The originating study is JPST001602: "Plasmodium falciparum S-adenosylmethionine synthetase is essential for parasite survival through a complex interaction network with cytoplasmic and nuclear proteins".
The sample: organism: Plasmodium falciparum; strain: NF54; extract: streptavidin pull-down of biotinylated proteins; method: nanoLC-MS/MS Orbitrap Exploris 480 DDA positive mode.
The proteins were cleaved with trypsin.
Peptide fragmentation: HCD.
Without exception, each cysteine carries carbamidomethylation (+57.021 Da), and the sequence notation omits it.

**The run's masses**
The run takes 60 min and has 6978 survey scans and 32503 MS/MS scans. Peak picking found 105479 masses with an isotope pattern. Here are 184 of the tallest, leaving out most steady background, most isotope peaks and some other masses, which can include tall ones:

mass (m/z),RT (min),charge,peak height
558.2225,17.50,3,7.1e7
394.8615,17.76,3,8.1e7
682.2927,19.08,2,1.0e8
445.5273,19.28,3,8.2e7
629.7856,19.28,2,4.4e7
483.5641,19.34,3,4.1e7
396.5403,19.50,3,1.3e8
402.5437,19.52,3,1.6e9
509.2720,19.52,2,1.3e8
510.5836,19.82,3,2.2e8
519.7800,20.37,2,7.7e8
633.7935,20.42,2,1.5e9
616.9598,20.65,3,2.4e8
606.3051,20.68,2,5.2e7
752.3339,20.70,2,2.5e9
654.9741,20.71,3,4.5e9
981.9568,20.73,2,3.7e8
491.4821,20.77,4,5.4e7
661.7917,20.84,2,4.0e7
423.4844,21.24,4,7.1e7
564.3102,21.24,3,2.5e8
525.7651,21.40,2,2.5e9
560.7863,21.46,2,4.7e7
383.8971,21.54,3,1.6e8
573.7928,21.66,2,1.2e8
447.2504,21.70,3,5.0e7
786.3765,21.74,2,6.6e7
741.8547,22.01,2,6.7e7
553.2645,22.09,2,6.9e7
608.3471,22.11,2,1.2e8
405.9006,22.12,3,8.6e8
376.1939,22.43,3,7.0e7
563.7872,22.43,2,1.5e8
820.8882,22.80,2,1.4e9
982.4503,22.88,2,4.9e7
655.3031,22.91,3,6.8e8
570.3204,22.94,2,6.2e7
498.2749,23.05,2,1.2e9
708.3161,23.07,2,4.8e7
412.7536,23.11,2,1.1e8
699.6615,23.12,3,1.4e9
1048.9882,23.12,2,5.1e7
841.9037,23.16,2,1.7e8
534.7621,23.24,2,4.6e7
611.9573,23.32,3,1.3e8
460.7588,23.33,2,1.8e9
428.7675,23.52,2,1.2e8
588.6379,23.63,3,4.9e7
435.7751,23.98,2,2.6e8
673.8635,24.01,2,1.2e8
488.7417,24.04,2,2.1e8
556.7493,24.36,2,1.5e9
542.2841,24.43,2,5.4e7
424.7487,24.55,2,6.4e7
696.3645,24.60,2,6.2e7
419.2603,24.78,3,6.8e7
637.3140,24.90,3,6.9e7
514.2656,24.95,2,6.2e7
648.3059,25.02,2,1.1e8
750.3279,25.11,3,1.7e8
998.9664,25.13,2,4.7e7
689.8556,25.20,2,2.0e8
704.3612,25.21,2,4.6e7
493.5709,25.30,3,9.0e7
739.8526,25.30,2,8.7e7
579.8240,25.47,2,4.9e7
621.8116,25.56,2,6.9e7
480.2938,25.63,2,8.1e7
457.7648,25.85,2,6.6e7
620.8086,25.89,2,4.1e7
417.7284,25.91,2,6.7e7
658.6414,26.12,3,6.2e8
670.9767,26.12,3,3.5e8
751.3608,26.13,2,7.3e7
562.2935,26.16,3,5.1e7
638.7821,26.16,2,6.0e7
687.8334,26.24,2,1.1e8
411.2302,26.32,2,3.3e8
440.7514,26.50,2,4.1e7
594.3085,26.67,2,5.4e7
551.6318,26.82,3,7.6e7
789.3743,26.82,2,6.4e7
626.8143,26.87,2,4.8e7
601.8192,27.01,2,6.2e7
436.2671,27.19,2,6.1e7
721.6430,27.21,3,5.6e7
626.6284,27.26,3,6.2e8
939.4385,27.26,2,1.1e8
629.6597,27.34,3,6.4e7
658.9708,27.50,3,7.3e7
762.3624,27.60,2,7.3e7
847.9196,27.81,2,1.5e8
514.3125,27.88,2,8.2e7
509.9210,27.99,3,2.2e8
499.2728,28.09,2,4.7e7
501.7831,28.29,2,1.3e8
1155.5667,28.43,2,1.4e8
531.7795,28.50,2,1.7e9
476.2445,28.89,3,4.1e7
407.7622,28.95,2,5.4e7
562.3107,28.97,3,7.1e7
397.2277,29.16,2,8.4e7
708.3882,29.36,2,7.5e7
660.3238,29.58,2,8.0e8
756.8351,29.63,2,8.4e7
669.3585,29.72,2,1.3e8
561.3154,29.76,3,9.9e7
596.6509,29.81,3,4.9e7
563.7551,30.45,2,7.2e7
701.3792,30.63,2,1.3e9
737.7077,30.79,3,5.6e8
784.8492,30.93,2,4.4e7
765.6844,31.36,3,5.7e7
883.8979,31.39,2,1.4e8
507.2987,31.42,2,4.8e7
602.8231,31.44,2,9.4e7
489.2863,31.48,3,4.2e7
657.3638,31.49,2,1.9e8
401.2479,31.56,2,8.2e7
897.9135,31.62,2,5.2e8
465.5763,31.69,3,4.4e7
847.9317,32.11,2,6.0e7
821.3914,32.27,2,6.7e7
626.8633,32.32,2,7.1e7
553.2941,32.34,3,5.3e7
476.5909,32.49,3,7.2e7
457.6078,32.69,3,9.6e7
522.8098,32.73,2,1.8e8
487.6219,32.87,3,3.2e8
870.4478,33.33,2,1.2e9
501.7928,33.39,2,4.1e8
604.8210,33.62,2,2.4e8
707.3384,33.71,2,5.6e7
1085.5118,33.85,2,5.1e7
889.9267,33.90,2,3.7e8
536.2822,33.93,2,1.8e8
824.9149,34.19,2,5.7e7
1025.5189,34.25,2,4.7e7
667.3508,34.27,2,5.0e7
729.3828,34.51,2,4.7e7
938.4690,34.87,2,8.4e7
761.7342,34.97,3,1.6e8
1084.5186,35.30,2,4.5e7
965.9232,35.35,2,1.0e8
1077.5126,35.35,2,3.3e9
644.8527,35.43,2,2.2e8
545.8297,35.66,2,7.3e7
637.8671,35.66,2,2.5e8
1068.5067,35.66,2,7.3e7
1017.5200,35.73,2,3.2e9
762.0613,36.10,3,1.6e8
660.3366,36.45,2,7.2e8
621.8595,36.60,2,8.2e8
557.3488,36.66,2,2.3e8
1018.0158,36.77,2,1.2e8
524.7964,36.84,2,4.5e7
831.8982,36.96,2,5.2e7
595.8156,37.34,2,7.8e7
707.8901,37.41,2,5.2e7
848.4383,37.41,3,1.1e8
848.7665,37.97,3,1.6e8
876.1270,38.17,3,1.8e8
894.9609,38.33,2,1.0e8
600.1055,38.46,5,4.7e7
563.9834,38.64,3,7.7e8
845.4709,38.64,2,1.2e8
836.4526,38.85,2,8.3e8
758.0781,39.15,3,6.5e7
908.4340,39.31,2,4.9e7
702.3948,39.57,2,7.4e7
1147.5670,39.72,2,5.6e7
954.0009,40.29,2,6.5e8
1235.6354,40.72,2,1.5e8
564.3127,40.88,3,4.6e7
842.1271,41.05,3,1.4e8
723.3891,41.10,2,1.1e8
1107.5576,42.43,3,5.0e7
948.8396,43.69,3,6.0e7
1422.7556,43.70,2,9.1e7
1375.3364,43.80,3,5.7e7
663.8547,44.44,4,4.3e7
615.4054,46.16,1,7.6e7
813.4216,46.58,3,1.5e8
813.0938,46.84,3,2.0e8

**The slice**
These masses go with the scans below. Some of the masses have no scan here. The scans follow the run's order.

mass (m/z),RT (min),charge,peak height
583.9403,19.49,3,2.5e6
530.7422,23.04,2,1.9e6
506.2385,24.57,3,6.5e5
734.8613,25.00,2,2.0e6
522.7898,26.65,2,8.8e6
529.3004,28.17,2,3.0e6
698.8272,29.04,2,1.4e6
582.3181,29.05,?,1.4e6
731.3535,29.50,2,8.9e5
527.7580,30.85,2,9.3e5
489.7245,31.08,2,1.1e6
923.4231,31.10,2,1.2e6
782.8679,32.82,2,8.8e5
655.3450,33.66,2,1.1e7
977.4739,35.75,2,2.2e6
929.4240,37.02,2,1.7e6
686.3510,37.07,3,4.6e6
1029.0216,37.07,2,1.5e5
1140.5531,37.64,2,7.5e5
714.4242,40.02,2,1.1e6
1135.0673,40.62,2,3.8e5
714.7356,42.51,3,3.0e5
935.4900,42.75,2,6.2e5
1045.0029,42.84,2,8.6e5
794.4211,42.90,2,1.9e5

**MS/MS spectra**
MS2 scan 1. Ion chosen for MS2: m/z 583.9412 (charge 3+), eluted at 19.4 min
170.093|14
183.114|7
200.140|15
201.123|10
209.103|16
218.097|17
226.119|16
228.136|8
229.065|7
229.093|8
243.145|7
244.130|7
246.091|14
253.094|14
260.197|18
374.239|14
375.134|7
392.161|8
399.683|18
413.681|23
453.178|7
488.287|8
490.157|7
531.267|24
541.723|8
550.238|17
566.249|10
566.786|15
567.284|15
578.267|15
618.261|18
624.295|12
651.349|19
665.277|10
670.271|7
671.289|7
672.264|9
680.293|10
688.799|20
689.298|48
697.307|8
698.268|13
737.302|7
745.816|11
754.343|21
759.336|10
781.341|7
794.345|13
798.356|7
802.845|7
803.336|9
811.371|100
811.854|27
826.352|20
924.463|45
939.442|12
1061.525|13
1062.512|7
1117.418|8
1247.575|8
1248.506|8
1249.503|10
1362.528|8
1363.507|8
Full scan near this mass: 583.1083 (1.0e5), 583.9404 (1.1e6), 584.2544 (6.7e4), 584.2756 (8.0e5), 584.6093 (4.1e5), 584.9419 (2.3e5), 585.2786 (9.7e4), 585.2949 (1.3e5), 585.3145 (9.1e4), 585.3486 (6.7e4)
Peptide call: KNMEDAHICYNNLK
Conf.: 0.99
Alternatives: none found
Fragment annotation:
811.371	y6
689.298	b6
924.463	y7
531.267	y8++
413.681	b7++
754.343	y12++
826.352	b7
688.799	b11++
651.349	y5
260.197	y2
618.261	b5
218.097	int(NM-CO)
550.238	b9++
226.119	b2-NH3
209.103	int(AH)
567.284	y9++ isotope
200.140	int(NL-CO)
566.786	y9++
578.267	prec-NH3+++
374.239	y3
246.091	int(NM)
1061.525	y8
794.345	y6-NH3
939.442	b8
624.295	y10++
745.816	b12++
680.293	y11-NH3++
672.264	b6-NH3
229.093	int(NN)
541.723	b9-NH3++
392.161	int(YNN)
1247.575	y10
228.136	int(NL)
488.287	y4
375.134	int(NME)
802.845	y13-NH3++
798.356	a7
243.145	b2
737.302	b12-NH3++
453.178	int(EDAH)
671.289	b6-H2O

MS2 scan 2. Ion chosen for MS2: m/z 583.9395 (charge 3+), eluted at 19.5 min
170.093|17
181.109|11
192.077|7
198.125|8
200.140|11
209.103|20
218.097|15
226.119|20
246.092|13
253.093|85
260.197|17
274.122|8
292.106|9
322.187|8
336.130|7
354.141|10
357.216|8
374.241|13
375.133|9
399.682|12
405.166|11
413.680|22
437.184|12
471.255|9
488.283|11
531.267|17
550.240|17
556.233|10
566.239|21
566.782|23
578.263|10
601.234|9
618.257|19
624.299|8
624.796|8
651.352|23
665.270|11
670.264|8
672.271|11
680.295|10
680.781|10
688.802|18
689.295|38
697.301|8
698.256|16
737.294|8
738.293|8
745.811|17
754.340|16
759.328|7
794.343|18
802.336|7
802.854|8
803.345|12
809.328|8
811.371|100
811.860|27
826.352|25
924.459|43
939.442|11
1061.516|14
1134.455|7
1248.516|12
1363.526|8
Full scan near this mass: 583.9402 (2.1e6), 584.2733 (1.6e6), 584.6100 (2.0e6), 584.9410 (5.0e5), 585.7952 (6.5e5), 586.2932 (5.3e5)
Same precursor as scan 1 and at about the same time. Shared peaks include scan 1's y5, y6, y7, y8, y8++, y9++, y10++ and y12++.
Peptide call: KNMEDAHICYNNLK
Conf.: 0.99
Alternatives: none found
Fragment annotation:
811.371	y6
924.459	y7
689.295	b6
826.352	b7
651.352	y5
566.782	y9++
413.680	b7++
226.119	b2-NH3
209.103	int(AH)
618.257	b5
794.343	y6-NH3
260.197	y2
550.240	b9++
745.811	b12++
531.267	y8++
754.340	y12++
218.097	int(NM-CO)
1061.516	y8
246.092	int(NM)
374.241	y3
437.184	int(ICY)
939.442	b8
405.166	b7-NH3++
181.109	int(AH-CO)
488.283	y4
672.271	b6-NH3
578.263	prec-NH3+++
601.234	b5-NH3
375.133	int(NME)
471.255	y4-NH3
809.328	b7-NH3
802.854	y13-NH3++
322.187	int(AHI)
357.216	y3-NH3
624.796	y10++ isotope
737.294	b12-NH3++
274.122	int(IC)
624.299	y10++

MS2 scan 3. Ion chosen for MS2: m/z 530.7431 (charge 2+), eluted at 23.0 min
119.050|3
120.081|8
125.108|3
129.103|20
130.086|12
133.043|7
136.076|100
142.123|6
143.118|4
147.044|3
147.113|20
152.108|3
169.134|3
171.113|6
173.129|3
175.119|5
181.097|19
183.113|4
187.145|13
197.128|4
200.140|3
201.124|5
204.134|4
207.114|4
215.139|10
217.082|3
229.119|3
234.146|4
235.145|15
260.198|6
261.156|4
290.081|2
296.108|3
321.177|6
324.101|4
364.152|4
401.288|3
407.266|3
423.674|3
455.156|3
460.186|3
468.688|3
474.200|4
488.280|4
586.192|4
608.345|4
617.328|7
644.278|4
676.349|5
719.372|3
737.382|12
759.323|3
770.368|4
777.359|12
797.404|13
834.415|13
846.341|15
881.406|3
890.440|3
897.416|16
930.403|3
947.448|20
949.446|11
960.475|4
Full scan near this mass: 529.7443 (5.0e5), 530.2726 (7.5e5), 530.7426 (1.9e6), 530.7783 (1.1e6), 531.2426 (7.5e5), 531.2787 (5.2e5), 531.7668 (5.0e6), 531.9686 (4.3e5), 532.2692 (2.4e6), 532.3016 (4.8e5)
Peptide call: YCENSFLK
Conf.: 0.99
Alternatives: none found
Fragment annotation:
136.076	immonium Y
129.103	y1-H2O
147.113	y1
897.416	y7
737.382	y6
130.086	y1-NH3
120.081	immonium F
133.043	immonium C(cam)
260.198	y2
608.345	y5
324.101	b2
719.372	y6-H2O
296.108	a2
407.266	y3

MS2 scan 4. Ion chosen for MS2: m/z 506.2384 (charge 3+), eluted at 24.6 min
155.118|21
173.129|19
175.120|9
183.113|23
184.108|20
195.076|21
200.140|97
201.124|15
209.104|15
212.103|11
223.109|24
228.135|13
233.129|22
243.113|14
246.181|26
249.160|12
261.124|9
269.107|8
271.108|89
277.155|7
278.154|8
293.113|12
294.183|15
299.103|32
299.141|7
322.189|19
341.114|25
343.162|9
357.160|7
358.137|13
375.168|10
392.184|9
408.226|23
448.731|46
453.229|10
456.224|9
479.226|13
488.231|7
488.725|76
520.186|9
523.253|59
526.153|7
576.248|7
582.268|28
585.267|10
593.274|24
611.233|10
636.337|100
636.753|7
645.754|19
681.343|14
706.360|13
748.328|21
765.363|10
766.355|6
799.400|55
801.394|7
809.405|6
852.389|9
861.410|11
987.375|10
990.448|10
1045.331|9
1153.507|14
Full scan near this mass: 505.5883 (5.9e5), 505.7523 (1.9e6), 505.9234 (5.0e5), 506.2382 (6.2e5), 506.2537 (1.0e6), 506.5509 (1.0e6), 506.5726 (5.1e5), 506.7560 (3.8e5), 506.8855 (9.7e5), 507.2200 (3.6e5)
Peptide call: ISYYEIYEGHDK
Conf.: 0.90
Alternatives: none found
Fragment annotation:
183.113	b2-H2O
748.328	y6
173.129	a2
201.124	b2
1153.507	y9
861.410	y7
990.448	y8
585.267	y5
456.224	y4

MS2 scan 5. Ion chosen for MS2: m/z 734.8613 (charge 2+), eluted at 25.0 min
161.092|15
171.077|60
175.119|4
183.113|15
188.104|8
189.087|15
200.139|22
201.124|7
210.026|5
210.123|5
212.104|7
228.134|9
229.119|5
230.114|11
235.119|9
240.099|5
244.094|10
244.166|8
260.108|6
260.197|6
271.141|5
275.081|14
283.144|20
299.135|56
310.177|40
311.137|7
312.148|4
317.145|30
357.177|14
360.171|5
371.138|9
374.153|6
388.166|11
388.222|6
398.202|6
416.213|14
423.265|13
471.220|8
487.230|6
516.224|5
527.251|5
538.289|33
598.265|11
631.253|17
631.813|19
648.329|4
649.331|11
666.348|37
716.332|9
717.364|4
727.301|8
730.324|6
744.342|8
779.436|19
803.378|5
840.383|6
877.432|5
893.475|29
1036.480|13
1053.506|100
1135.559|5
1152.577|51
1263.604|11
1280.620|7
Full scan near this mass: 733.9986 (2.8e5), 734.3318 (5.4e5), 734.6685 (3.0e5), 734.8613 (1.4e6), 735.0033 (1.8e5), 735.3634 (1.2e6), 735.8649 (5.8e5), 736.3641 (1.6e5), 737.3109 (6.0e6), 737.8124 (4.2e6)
Peptide call: STQVCNIQDIYK
Conf.: 0.99
Alternatives: none found
Fragment annotation:
1053.506	y8
171.077	b2-H2O
299.135	b3-H2O
1152.577	y9
310.177	y2
666.348	y5
538.289	y4
317.145	b3
893.475	y7
200.139	int(QV-CO)
631.813	y10-H2O++
779.436	y6
189.087	b2
161.092	a2
275.081	int(CN)
357.177	int(IQD)
416.213	b4
423.265	y3
1036.480	y8-NH3
649.331	y5-NH3
230.114	int(TQ)
388.166	int(QVC)
1263.604	y10-NH3
244.094	int(QD)
228.134	int(QV)
471.220	int(NIQD)
201.124	int(DI-CO)
212.104	int(TQ-H2O)
1280.620	y10
388.222	a4
374.153	int(VCN)
260.108	int(VC)
398.202	b4-H2O
527.251	y8++
229.119	int(DI)
1135.559	y9-NH3
516.224	int(CNIQ)
803.378	b7
648.329	y5-H2O

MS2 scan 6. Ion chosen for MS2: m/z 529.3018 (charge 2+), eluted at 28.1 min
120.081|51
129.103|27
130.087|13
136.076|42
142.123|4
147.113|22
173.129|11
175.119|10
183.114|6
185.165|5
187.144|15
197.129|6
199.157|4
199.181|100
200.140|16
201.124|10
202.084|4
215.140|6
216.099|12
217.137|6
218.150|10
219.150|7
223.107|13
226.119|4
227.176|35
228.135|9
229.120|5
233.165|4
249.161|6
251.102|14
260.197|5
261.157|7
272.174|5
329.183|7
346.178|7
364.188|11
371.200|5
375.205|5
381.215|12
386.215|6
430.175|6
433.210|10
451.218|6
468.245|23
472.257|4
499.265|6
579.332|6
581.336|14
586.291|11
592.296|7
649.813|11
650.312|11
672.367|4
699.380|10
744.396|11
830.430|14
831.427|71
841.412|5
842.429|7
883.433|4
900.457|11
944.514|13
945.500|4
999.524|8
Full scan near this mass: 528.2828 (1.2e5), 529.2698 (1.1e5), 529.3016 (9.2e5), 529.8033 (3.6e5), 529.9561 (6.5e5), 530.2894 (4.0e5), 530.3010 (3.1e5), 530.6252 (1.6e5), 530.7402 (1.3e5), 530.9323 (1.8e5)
Peptide call: LLSYISYAK
Conf.: 0.99
Alternatives: none found
Fragment annotation:
199.181	a2
831.427	y7
136.076	immonium Y
227.176	b2
129.103	y1-H2O
468.245	y4
147.113	y1
200.140	y2-H2O
251.102	int(SY)
581.336	y5
130.087	y1-NH3
944.514	y8
223.107	int(SY-CO)
381.215	y3
744.396	y6
364.188	y3-NH3
201.124	y2-NH3
218.150	y2
451.218	y4-NH3
Likely co-fragmented peptide: ITNLFVNNSLTHSK (3+, m/z 529.96): b2 215.140, b3 329.183, y6 672.367, y8 900.457, y9 999.524

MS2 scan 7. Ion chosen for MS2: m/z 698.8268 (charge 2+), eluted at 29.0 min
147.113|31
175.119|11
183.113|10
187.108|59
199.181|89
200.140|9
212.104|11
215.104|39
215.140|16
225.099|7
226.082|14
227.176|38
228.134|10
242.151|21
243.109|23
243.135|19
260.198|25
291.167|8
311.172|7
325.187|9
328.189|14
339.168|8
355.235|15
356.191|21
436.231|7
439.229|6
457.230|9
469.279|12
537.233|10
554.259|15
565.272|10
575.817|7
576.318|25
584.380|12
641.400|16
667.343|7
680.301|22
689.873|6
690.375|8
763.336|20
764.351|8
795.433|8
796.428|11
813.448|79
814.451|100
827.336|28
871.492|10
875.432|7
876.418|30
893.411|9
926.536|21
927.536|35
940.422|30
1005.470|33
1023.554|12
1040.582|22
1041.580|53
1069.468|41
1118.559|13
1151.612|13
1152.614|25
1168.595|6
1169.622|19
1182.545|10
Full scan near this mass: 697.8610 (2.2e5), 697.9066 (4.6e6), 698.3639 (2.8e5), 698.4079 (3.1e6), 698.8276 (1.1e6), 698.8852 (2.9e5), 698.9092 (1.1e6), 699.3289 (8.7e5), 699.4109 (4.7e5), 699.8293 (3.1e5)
Peptide call: DVIELM[+15.9949]DENFR
Conf.: 0.99
Alternatives: none found
Fragment annotation:
187.108	a2
1069.468	y8
215.104	b2
1005.470	y8-CH4SO
876.418	y7-CH4SO
940.422	y7
827.336	y6
680.301	y5
763.336	y6-CH4SO
328.189	b3
175.119	y1
1182.545	y9
565.272	y4
457.230	b4
436.231	y3
Likely co-fragmented peptide: ILQNLNGGPNIIK (2+, m/z 697.41): y1 147.113, b2 227.176, y2 260.198, b3 355.235, b4 469.279, y5 584.380, y6 641.400

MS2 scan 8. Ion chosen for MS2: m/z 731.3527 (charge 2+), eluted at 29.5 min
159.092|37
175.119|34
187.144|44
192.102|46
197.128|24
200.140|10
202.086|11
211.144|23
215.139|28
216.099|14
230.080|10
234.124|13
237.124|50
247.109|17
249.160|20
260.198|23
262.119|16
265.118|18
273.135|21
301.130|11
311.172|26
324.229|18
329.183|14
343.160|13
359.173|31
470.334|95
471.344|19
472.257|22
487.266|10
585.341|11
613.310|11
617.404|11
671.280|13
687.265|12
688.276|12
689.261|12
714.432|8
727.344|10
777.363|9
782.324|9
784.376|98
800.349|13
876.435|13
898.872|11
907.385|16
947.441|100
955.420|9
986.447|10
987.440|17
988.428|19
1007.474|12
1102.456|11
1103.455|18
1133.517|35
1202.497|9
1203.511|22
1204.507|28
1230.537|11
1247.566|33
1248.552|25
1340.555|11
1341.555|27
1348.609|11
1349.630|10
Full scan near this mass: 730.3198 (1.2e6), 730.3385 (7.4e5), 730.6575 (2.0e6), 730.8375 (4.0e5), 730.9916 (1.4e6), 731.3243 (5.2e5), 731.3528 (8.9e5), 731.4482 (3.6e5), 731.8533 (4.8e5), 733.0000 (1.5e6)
Peptide call: ITNWYGNYQFR
Conf.: 0.99
Alternatives: none found
Fragment annotation:
947.441	y7
784.376	y6
187.144	a2
159.092	immonium W
1133.517	y8
175.119	y1
1247.566	y9
215.139	b2
311.172	b3-H2O
197.128	b2-H2O
329.183	b3
613.310	y4
1348.609	y10
1230.537	y9-NH3
727.344	y5

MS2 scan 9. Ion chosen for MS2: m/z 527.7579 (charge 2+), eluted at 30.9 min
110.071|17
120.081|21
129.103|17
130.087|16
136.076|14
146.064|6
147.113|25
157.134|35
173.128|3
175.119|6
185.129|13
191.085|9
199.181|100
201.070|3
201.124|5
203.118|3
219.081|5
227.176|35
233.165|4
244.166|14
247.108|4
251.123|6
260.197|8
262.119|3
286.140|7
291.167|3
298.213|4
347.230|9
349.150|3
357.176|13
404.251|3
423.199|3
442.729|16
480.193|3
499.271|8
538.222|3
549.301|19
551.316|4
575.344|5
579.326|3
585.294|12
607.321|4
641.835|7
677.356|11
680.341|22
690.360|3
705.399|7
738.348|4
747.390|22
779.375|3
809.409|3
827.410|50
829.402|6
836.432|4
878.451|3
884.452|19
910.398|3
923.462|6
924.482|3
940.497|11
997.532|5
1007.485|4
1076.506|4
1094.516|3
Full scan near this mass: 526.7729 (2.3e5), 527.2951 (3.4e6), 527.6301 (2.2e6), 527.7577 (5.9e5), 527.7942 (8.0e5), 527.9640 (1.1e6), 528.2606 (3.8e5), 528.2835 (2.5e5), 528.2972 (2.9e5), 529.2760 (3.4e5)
Peptide call: MSMSFNIPK
Conf.: 0.99
Alternatives: none found
Fragment annotation:
147.113	y1
120.081	immonium F
129.103	y1-H2O
130.087	y1-NH3
244.166	y2
191.085	a2
705.399	y6
923.462	y8
219.081	b2
836.432	y7
201.070	b2-H2O
Likely co-fragmented peptide: IIAIGDIHGDVESLK (3+, m/z 527.29): b2 227.176, y2 260.197, b3 298.213, y3 347.230, y5 575.344, y7 747.390, y8 884.452, y9 997.532

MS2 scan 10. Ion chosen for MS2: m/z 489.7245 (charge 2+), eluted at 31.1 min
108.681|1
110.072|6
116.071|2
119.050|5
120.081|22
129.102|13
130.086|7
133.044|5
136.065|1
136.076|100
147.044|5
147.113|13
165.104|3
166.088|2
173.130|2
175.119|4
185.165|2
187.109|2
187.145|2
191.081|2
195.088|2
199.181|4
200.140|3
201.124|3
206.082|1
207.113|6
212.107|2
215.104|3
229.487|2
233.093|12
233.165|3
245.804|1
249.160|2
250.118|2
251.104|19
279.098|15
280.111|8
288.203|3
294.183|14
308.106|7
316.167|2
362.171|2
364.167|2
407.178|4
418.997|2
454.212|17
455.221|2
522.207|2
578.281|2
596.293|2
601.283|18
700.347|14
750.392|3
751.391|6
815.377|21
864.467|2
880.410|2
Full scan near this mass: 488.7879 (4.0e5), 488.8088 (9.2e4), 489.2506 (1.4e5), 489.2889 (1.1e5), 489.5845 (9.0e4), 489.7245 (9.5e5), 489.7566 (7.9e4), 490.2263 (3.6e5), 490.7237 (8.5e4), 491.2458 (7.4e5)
Peptide call: YDVFCFK
Conf.: 0.99
Alternatives: none found
Fragment annotation:
136.076	immonium Y
120.081	immonium F
815.377	y6
251.104	a2
601.283	y4
454.212	y3
279.098	b2
294.183	y2
700.347	y5
129.102	y1-H2O
147.113	y1
280.111	int(FC-CO)
130.086	y1-NH3
308.106	int(FC)
133.044	immonium C(cam)
407.178	int(VFC)
215.104	int(DV)
362.171	int(DVF)
187.109	int(DV-CO)

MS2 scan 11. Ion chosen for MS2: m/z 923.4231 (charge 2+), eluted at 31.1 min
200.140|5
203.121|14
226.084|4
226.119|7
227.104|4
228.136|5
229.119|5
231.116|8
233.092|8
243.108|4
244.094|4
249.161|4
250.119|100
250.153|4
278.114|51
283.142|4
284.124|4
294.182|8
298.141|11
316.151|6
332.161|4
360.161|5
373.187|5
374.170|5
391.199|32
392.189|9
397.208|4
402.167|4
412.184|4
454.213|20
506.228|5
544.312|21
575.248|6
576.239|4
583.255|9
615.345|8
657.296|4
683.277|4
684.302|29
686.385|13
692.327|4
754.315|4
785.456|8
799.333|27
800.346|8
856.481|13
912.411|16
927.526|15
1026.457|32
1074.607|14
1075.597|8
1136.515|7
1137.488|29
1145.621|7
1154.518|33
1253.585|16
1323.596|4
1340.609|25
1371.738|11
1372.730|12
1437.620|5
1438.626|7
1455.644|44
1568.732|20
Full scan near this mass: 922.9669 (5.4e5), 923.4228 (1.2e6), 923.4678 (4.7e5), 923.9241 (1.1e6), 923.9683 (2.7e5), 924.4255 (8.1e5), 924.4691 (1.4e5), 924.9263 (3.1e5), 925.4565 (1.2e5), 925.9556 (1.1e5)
Peptide call: NYLDSVQNLDTECFK
Conf.: 0.99
Alternatives: none found
Fragment annotation:
250.119	a2
278.114	b2
1455.644	y12
1154.518	y9
1026.457	y8
391.199	b3
684.302	y5
1137.488	y9-NH3
799.333	y6
1340.609	y11
1568.732	y13
454.213	y3
912.411	y7
1253.585	y10
298.141	int(LDS-H2O)
583.255	y4
294.182	y2
1438.626	y12-NH3
1136.515	y9-H2O
316.151	int(LDS)
575.248	b5-H2O
506.228	b4
200.140	int(VQ-CO)
228.136	int(VQ)
229.119	int(LD)
373.187	b3-H2O
1437.620	y12-H2O
374.170	b3-NH3
243.108	int(QN)
692.327	b6
1323.596	y11-NH3
Likely co-fragmented peptide: MVENPEAFAAVAAPASAAK (2+, m/z 922.97): b2 231.116, b3 360.161, y6 544.312, y7 615.345, y8 686.385, y9 785.456, y11 927.526, y15 1371.738

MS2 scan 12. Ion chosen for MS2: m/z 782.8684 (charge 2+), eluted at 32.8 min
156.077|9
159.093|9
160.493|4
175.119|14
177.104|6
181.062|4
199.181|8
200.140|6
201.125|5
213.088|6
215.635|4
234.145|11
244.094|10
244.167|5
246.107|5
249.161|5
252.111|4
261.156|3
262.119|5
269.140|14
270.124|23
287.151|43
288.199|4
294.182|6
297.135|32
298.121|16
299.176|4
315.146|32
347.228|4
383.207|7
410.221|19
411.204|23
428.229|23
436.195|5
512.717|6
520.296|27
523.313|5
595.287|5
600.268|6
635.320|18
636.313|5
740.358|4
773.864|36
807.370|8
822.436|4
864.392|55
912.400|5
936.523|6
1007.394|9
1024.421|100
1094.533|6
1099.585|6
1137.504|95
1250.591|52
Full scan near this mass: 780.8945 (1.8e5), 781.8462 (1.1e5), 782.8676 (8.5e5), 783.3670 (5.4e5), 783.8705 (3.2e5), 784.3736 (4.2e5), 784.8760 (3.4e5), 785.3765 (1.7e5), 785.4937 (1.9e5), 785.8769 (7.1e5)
Peptide call: QWIICGGDDMTIR
Conf.: 0.99
Alternatives: none found
Fragment annotation:
1024.421	y9
1137.504	y10
864.392	y8
1250.591	y11
287.151	a2
773.864	prec-H2O++
315.146	b2
297.135	b2-H2O
520.296	y4
411.204	b3-NH3
428.229	b3
410.221	b3-H2O
635.320	y5
298.121	b2-NH3
175.119	y1
159.093	immonium W
1007.394	y9-NH3
807.370	y7
512.717	y9++
912.400	b8-H2O
740.358	b6-H2O

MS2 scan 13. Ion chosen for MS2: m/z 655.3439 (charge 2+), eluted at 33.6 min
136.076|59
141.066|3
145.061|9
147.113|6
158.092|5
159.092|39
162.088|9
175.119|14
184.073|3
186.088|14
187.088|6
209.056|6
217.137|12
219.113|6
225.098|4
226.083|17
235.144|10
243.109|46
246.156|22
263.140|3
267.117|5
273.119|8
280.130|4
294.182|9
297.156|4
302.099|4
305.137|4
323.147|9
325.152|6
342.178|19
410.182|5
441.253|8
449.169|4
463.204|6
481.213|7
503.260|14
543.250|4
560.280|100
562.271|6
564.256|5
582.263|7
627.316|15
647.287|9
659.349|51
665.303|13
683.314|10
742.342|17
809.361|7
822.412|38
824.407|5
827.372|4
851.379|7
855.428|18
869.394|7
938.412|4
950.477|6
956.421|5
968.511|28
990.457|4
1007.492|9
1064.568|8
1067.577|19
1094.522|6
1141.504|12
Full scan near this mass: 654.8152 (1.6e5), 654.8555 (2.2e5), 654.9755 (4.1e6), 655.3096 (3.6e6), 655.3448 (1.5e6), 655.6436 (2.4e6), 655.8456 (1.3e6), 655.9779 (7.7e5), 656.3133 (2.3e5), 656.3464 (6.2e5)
Peptide call: NQVLIDGEFFK
Conf.: 0.99
Alternatives: none found
Fragment annotation:
243.109	b2
968.511	y8
1067.577	y9
342.178	b3
855.428	y7
742.342	y6
226.083	b2-NH3
627.316	y5
294.182	y2
441.253	y3
147.113	y1
325.152	b3-NH3
302.099	int(DGE)
225.098	b2-H2O
449.169	int(DGEF)
Likely co-fragmented peptide: NAHSATTWSGQYVGGAEAR (3+, m/z 654.98): y1 175.119, b2 186.088, y2 246.156, b3 323.147, b4 410.182, b5 481.213, y5 503.260, y6 560.280, b6 582.263, y7 659.349, b7 683.314, y8 822.412, b8 869.394, y9 950.477, b9 956.421, y10 1007.492, y11 1094.522, b11 1141.504

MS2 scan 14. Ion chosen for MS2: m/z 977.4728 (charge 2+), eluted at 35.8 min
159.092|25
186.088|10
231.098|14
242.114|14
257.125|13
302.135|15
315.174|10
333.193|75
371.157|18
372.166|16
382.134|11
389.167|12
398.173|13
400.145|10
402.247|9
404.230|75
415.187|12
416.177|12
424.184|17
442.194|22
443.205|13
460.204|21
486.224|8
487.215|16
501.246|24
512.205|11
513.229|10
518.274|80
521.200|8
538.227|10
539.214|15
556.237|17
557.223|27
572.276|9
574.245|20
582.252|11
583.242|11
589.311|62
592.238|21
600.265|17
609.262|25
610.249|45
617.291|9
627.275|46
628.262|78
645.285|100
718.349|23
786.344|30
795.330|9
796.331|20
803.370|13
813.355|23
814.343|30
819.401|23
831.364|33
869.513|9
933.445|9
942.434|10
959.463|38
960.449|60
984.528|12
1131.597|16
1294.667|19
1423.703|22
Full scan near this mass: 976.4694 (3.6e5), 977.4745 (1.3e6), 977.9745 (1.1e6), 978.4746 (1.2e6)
Peptide call: ESNSIEYFDK[+226.0776]INIR
Conf.: 0.35
Alternatives: none found
Fragment annotation:
1423.703	y9
1294.667	y8
1131.597	y7
984.528	y6
400.145	b4-H2O
513.229	b5-H2O
869.513	y5
402.247	y3

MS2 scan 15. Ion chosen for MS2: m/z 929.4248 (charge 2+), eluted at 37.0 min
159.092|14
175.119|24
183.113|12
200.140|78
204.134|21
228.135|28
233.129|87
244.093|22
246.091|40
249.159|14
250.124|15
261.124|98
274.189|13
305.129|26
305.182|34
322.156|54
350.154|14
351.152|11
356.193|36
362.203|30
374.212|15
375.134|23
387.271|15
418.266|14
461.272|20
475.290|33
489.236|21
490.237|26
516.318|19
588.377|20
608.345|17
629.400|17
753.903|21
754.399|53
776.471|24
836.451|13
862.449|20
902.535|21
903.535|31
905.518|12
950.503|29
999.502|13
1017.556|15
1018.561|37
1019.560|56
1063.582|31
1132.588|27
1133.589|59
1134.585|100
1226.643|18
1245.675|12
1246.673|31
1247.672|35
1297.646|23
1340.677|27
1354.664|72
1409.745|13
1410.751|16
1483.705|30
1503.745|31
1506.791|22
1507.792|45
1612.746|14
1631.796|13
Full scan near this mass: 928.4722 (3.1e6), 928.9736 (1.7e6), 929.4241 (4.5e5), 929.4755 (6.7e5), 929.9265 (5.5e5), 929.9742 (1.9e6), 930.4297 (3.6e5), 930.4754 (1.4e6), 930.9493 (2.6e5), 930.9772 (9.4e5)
Peptide call: MNEEGYDNEFLELVR
Conf.: 0.99
Alternatives: none found
Fragment annotation:
1134.585	y9
1354.664	y11
1019.560	y8
246.091	b2
1483.705	y12
175.119	y1
776.471	y6
1297.646	y10
375.134	b3
516.318	y4
629.400	y5
387.271	y3
1612.746	y13
274.189	y2
905.518	y7
Likely co-fragmented peptide: NIQYNYINDLFVTNK (2+, m/z 929.97): b2 228.135, b3 356.193, y3 362.203, y4 461.272, y5 608.345, y7 836.451, y8 950.503, y9 1063.582, y10 1226.643, y12 1503.745

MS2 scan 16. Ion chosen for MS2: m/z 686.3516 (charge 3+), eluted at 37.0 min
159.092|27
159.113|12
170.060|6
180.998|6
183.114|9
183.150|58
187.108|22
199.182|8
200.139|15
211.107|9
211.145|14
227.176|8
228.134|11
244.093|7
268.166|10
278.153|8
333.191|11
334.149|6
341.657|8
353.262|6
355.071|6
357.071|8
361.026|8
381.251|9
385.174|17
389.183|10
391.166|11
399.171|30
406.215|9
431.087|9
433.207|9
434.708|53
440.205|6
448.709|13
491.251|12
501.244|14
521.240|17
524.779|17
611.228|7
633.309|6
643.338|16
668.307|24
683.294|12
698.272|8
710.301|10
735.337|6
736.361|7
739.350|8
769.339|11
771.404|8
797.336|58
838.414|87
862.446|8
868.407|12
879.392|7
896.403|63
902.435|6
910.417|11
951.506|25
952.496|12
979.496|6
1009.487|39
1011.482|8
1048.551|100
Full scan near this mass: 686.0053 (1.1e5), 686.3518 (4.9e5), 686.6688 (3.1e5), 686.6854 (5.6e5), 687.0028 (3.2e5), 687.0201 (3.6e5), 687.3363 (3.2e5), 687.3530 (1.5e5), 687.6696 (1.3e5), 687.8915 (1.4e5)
Peptide call: VSCAQHNVLPIGLFDQMK
Conf.: 0.99
Alternatives: none found
Fragment annotation:
1048.551	y9
838.414	y7
896.403	b8
797.336	b7
183.150	int(LP-CO)
1009.487	b9
399.171	b7++
951.506	y8
668.307	y5
187.108	b2
521.240	y4
524.779	y9++
211.145	int(LP)
448.709	b8++
159.113	a2
868.407	a8
683.294	b6
769.339	a7
268.166	int(PIG)
389.183	y3-NH3
406.215	y3
381.251	int(LPIG)
433.207	int(GLFD)
278.153	y2
244.093	int(DQ)
979.496	y17++

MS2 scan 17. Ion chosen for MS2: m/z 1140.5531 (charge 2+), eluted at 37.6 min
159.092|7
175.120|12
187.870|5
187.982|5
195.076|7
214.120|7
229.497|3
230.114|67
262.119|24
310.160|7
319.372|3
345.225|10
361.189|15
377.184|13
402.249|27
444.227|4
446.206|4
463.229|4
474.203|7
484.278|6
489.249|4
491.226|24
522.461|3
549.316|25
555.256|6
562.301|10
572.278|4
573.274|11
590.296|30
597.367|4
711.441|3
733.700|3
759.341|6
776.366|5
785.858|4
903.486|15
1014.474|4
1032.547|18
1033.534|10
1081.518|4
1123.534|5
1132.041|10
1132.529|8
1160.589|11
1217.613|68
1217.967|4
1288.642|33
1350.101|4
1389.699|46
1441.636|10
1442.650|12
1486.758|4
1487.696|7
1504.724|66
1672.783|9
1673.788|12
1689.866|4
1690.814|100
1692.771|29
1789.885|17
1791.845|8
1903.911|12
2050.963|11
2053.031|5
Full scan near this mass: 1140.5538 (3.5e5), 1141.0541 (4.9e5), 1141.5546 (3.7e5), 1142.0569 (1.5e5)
Peptide call: TQFNVWDTAGQEK[+226.0776]FGGLR
Conf.: 0.90
Alternatives: none found
Fragment annotation:
1690.814	y13
1217.613	y9
230.114	b2
1504.724	y12
1389.699	y11
1288.642	y10
590.296	b5
402.249	y4
549.316	y5
491.226	b4
262.119	int(FN)
1789.885	y14
361.189	int(FNV)
903.486	y6
377.184	b3
175.120	y1
1673.788	y13-NH3
1903.911	y15
1160.589	y8
573.274	b5-NH3
2050.963	y16
1132.041	prec-NH3++
345.225	y3
562.301	a5
1672.783	y13-H2O
159.092	immonium W
1487.696	y12-NH3
474.203	b4-NH3
214.120	int(NV)
759.341	b6-NH3
776.366	b6
463.229	a4
489.249	int(QFNV)
1081.518	y17-NH3++
572.278	b5-H2O

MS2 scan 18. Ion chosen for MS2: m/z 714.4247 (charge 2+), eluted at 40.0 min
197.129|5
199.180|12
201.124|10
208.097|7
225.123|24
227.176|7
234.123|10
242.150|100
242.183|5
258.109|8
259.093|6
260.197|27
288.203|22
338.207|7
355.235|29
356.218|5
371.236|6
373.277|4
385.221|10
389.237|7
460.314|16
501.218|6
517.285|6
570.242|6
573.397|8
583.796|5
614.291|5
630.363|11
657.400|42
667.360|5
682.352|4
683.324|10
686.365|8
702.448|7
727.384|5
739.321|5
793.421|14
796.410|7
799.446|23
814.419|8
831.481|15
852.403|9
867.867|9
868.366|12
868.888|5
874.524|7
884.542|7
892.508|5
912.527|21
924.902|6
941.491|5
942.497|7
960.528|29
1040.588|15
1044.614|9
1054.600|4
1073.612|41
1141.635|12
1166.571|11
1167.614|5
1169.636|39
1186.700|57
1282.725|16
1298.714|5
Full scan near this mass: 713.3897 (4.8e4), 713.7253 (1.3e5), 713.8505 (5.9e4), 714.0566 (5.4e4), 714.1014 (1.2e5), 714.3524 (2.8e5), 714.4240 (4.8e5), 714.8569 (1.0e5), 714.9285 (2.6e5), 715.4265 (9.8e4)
Peptide call: LQLLEEEISLIK
Conf.: 0.99
Alternatives: none found
Fragment annotation:
242.150	b2
1186.700	y10
1073.612	y9
960.528	y8
355.235	b3
260.197	y2
225.123	b2-NH3
460.314	y4
831.481	y7
199.180	int(LL-CO)
201.124	int(IS)
573.397	y5
227.176	int(LL)
702.448	y6
338.207	b3-NH3
259.093	int(EE)
501.218	int(LEEE)
356.218	int(LLE)
373.277	y3

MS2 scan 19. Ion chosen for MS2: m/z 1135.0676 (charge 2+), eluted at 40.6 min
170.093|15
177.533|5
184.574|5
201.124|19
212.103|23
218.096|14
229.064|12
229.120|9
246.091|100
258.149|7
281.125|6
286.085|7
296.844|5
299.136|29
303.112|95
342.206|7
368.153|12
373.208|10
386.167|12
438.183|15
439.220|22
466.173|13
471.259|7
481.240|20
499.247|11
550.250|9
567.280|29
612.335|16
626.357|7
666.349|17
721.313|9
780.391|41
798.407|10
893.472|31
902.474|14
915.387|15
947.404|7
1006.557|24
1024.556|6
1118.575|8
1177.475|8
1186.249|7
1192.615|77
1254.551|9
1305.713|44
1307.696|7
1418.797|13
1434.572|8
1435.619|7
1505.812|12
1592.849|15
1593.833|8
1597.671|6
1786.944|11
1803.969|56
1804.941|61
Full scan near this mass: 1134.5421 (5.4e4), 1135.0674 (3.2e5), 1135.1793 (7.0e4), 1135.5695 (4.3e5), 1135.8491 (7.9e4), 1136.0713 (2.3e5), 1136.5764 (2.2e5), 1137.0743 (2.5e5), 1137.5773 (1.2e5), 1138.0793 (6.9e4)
Peptide call: NMGYPNSSIIGEIINVQYEK
Conf.: 0.99
Alternatives: none found
Fragment annotation:
246.091	b2
303.112	b3
1192.615	y10
1803.969	y16
1305.713	y11
780.391	y6
893.472	y7
299.136	int(PNS)
567.280	y4
1006.557	y8
212.103	int(PN)
439.220	y3
201.124	int(SI)
666.349	y5
612.335	int(PNSSII)
1592.849	y14
438.183	a4
902.474	y16++
218.096	a2
1418.797	y12
466.173	b4
386.167	int(PNSS)
229.064	b2-NH3
1505.812	y13
1786.944	y16-NH3
550.250	y4-NH3
1118.575	y9-NH3
947.404	b9-NH3
258.149	y2-H2O
286.085	b3-NH3
281.125	int(PNS-H2O)

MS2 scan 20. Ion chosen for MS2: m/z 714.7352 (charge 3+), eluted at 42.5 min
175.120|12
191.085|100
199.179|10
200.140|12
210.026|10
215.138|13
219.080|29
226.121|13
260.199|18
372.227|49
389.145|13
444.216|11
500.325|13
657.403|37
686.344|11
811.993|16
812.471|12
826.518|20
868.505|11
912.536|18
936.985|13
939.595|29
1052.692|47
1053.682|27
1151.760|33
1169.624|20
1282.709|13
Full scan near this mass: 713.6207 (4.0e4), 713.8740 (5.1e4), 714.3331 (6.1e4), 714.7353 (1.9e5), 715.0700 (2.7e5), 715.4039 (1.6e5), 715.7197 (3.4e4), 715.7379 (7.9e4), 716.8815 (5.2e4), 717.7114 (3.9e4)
Peptide call: SMSTLEDNIVLLLNVKPQK
Conf.: 0.99
Alternatives: none found
Fragment annotation:
191.085	a2
372.227	y3
1052.692	y9
1151.760	y10
219.080	b2
939.595	y8
826.518	y7
811.993	y14++
500.325	y4
389.145	b4-H2O
226.121	int(PQ)
868.505	y15++

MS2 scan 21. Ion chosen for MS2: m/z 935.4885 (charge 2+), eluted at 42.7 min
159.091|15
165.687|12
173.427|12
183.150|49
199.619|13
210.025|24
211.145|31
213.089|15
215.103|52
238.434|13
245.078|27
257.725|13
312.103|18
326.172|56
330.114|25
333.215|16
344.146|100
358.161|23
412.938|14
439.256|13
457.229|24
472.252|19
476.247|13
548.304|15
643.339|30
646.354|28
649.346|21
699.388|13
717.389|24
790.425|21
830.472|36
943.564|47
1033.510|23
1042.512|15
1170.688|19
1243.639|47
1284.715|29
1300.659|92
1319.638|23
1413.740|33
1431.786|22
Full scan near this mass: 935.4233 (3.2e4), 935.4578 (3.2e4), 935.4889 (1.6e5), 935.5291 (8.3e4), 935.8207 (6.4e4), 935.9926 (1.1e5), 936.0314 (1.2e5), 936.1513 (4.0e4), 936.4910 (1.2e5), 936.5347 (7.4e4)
Peptide call: VDEILGPINEFYFSVK
Conf.: 0.99
Alternatives: none found
Fragment annotation:
344.146	b3
1300.659	y11
215.103	b2
1243.639	y10
1413.740	y12
643.339	y5
457.229	b4
358.161	int(DEI)
1033.510	y8
790.425	y6
333.215	y3
Likely co-fragmented peptide: IDPLFNNIIIAGINSQK (2+, m/z 935.53): b3 326.172, b4 439.256, y4 476.247, y6 646.354, y7 717.389, y8 830.472, y9 943.564, y11 1170.688

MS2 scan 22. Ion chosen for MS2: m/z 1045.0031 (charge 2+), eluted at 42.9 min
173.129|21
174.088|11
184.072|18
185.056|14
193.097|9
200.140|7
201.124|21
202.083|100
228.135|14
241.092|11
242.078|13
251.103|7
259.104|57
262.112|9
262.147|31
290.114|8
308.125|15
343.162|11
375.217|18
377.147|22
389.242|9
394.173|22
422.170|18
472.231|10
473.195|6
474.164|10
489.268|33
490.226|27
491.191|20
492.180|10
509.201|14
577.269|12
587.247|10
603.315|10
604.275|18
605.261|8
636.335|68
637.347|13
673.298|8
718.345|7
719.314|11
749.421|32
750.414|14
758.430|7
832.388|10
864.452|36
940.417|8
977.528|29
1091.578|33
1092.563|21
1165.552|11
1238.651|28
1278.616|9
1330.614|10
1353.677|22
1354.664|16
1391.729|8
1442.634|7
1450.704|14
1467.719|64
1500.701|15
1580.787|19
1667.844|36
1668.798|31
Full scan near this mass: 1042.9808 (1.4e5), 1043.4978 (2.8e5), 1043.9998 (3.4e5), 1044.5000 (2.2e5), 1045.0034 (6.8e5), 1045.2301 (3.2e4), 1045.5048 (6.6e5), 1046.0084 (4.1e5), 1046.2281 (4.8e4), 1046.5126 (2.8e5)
Peptide call: NSGYSINDFNLDIFNIDK
Conf.: 0.99
Alternatives: none found
Fragment annotation:
202.083	b2
636.335	y5
1467.719	y12
259.104	b3
864.452	y7
1667.844	y14
489.268	y4
1091.578	y9
749.421	y6
977.528	y8
1238.651	y10
377.147	int(NDF)
394.173	a4
1353.677	y11
173.129	int(SI-CO)
201.124	int(SI)
491.191	b5-H2O
1580.787	y13
422.170	b4
184.072	b2-H2O
604.275	b6-H2O
308.125	int(SGY)
228.135	int(IN)
509.201	b5
185.056	b2-NH3
1450.704	y12-NH3
242.078	b3-NH3
174.088	a2
241.092	b3-H2O
343.162	int(IND)
719.314	b7-NH3
492.180	b5-NH3
605.261	b6-NH3
290.114	int(SGY-H2O)
200.140	int(IN-CO)
251.103	int(YS)

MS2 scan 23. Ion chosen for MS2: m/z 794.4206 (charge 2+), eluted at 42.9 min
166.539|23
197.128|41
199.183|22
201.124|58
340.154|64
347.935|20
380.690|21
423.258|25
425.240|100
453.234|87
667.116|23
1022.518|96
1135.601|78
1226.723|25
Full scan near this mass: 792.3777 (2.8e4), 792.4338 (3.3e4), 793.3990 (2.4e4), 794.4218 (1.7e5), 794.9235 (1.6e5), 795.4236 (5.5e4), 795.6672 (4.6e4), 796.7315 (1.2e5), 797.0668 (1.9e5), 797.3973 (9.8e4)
Peptide call: [-17.0265]-QIDILNIQEDYIK
Conf.: 0.90
Alternatives: none found
Fragment annotation:
425.240	a4
1022.518	y8
453.234	b4
1135.601	y9
340.154	b3
197.128	a2
423.258	y3

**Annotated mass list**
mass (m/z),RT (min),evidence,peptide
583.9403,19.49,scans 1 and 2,KNMEDAHICYNNLK
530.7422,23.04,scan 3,YCENSFLK
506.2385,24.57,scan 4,ISYYEIYEGHDK
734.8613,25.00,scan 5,STQVCNIQDIYK
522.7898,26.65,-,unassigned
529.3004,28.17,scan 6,LLSYISYAK
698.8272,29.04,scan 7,DVIELM[+15.9949]DENFR
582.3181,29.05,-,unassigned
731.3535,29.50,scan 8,ITNWYGNYQFR
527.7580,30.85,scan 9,MSMSFNIPK
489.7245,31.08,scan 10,YDVFCFK
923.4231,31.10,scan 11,NYLDSVQNLDTECFK
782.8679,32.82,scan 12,QWIICGGDDMTIR
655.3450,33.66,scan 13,NQVLIDGEFFK
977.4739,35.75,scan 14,ESNSIEYFDK[+226.0776]INIR (only a guess)
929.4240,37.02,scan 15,MNEEGYDNEFLELVR
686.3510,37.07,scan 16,VSCAQHNVLPIGLFDQMK
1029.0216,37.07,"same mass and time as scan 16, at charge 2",VSCAQHNVLPIGLFDQMK
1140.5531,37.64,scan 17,TQFNVWDTAGQEK[+226.0776]FGGLR
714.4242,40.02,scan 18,LQLLEEEISLIK
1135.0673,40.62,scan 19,NMGYPNSSIIGEIINVQYEK
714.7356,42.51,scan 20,SMSTLEDNIVLLLNVKPQK
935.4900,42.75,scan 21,VDEILGPINEFYFSVK
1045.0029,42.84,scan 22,NSGYSINDFNLDIFNIDK
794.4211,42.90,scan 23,[-17.0265]-QIDILNIQEDYIK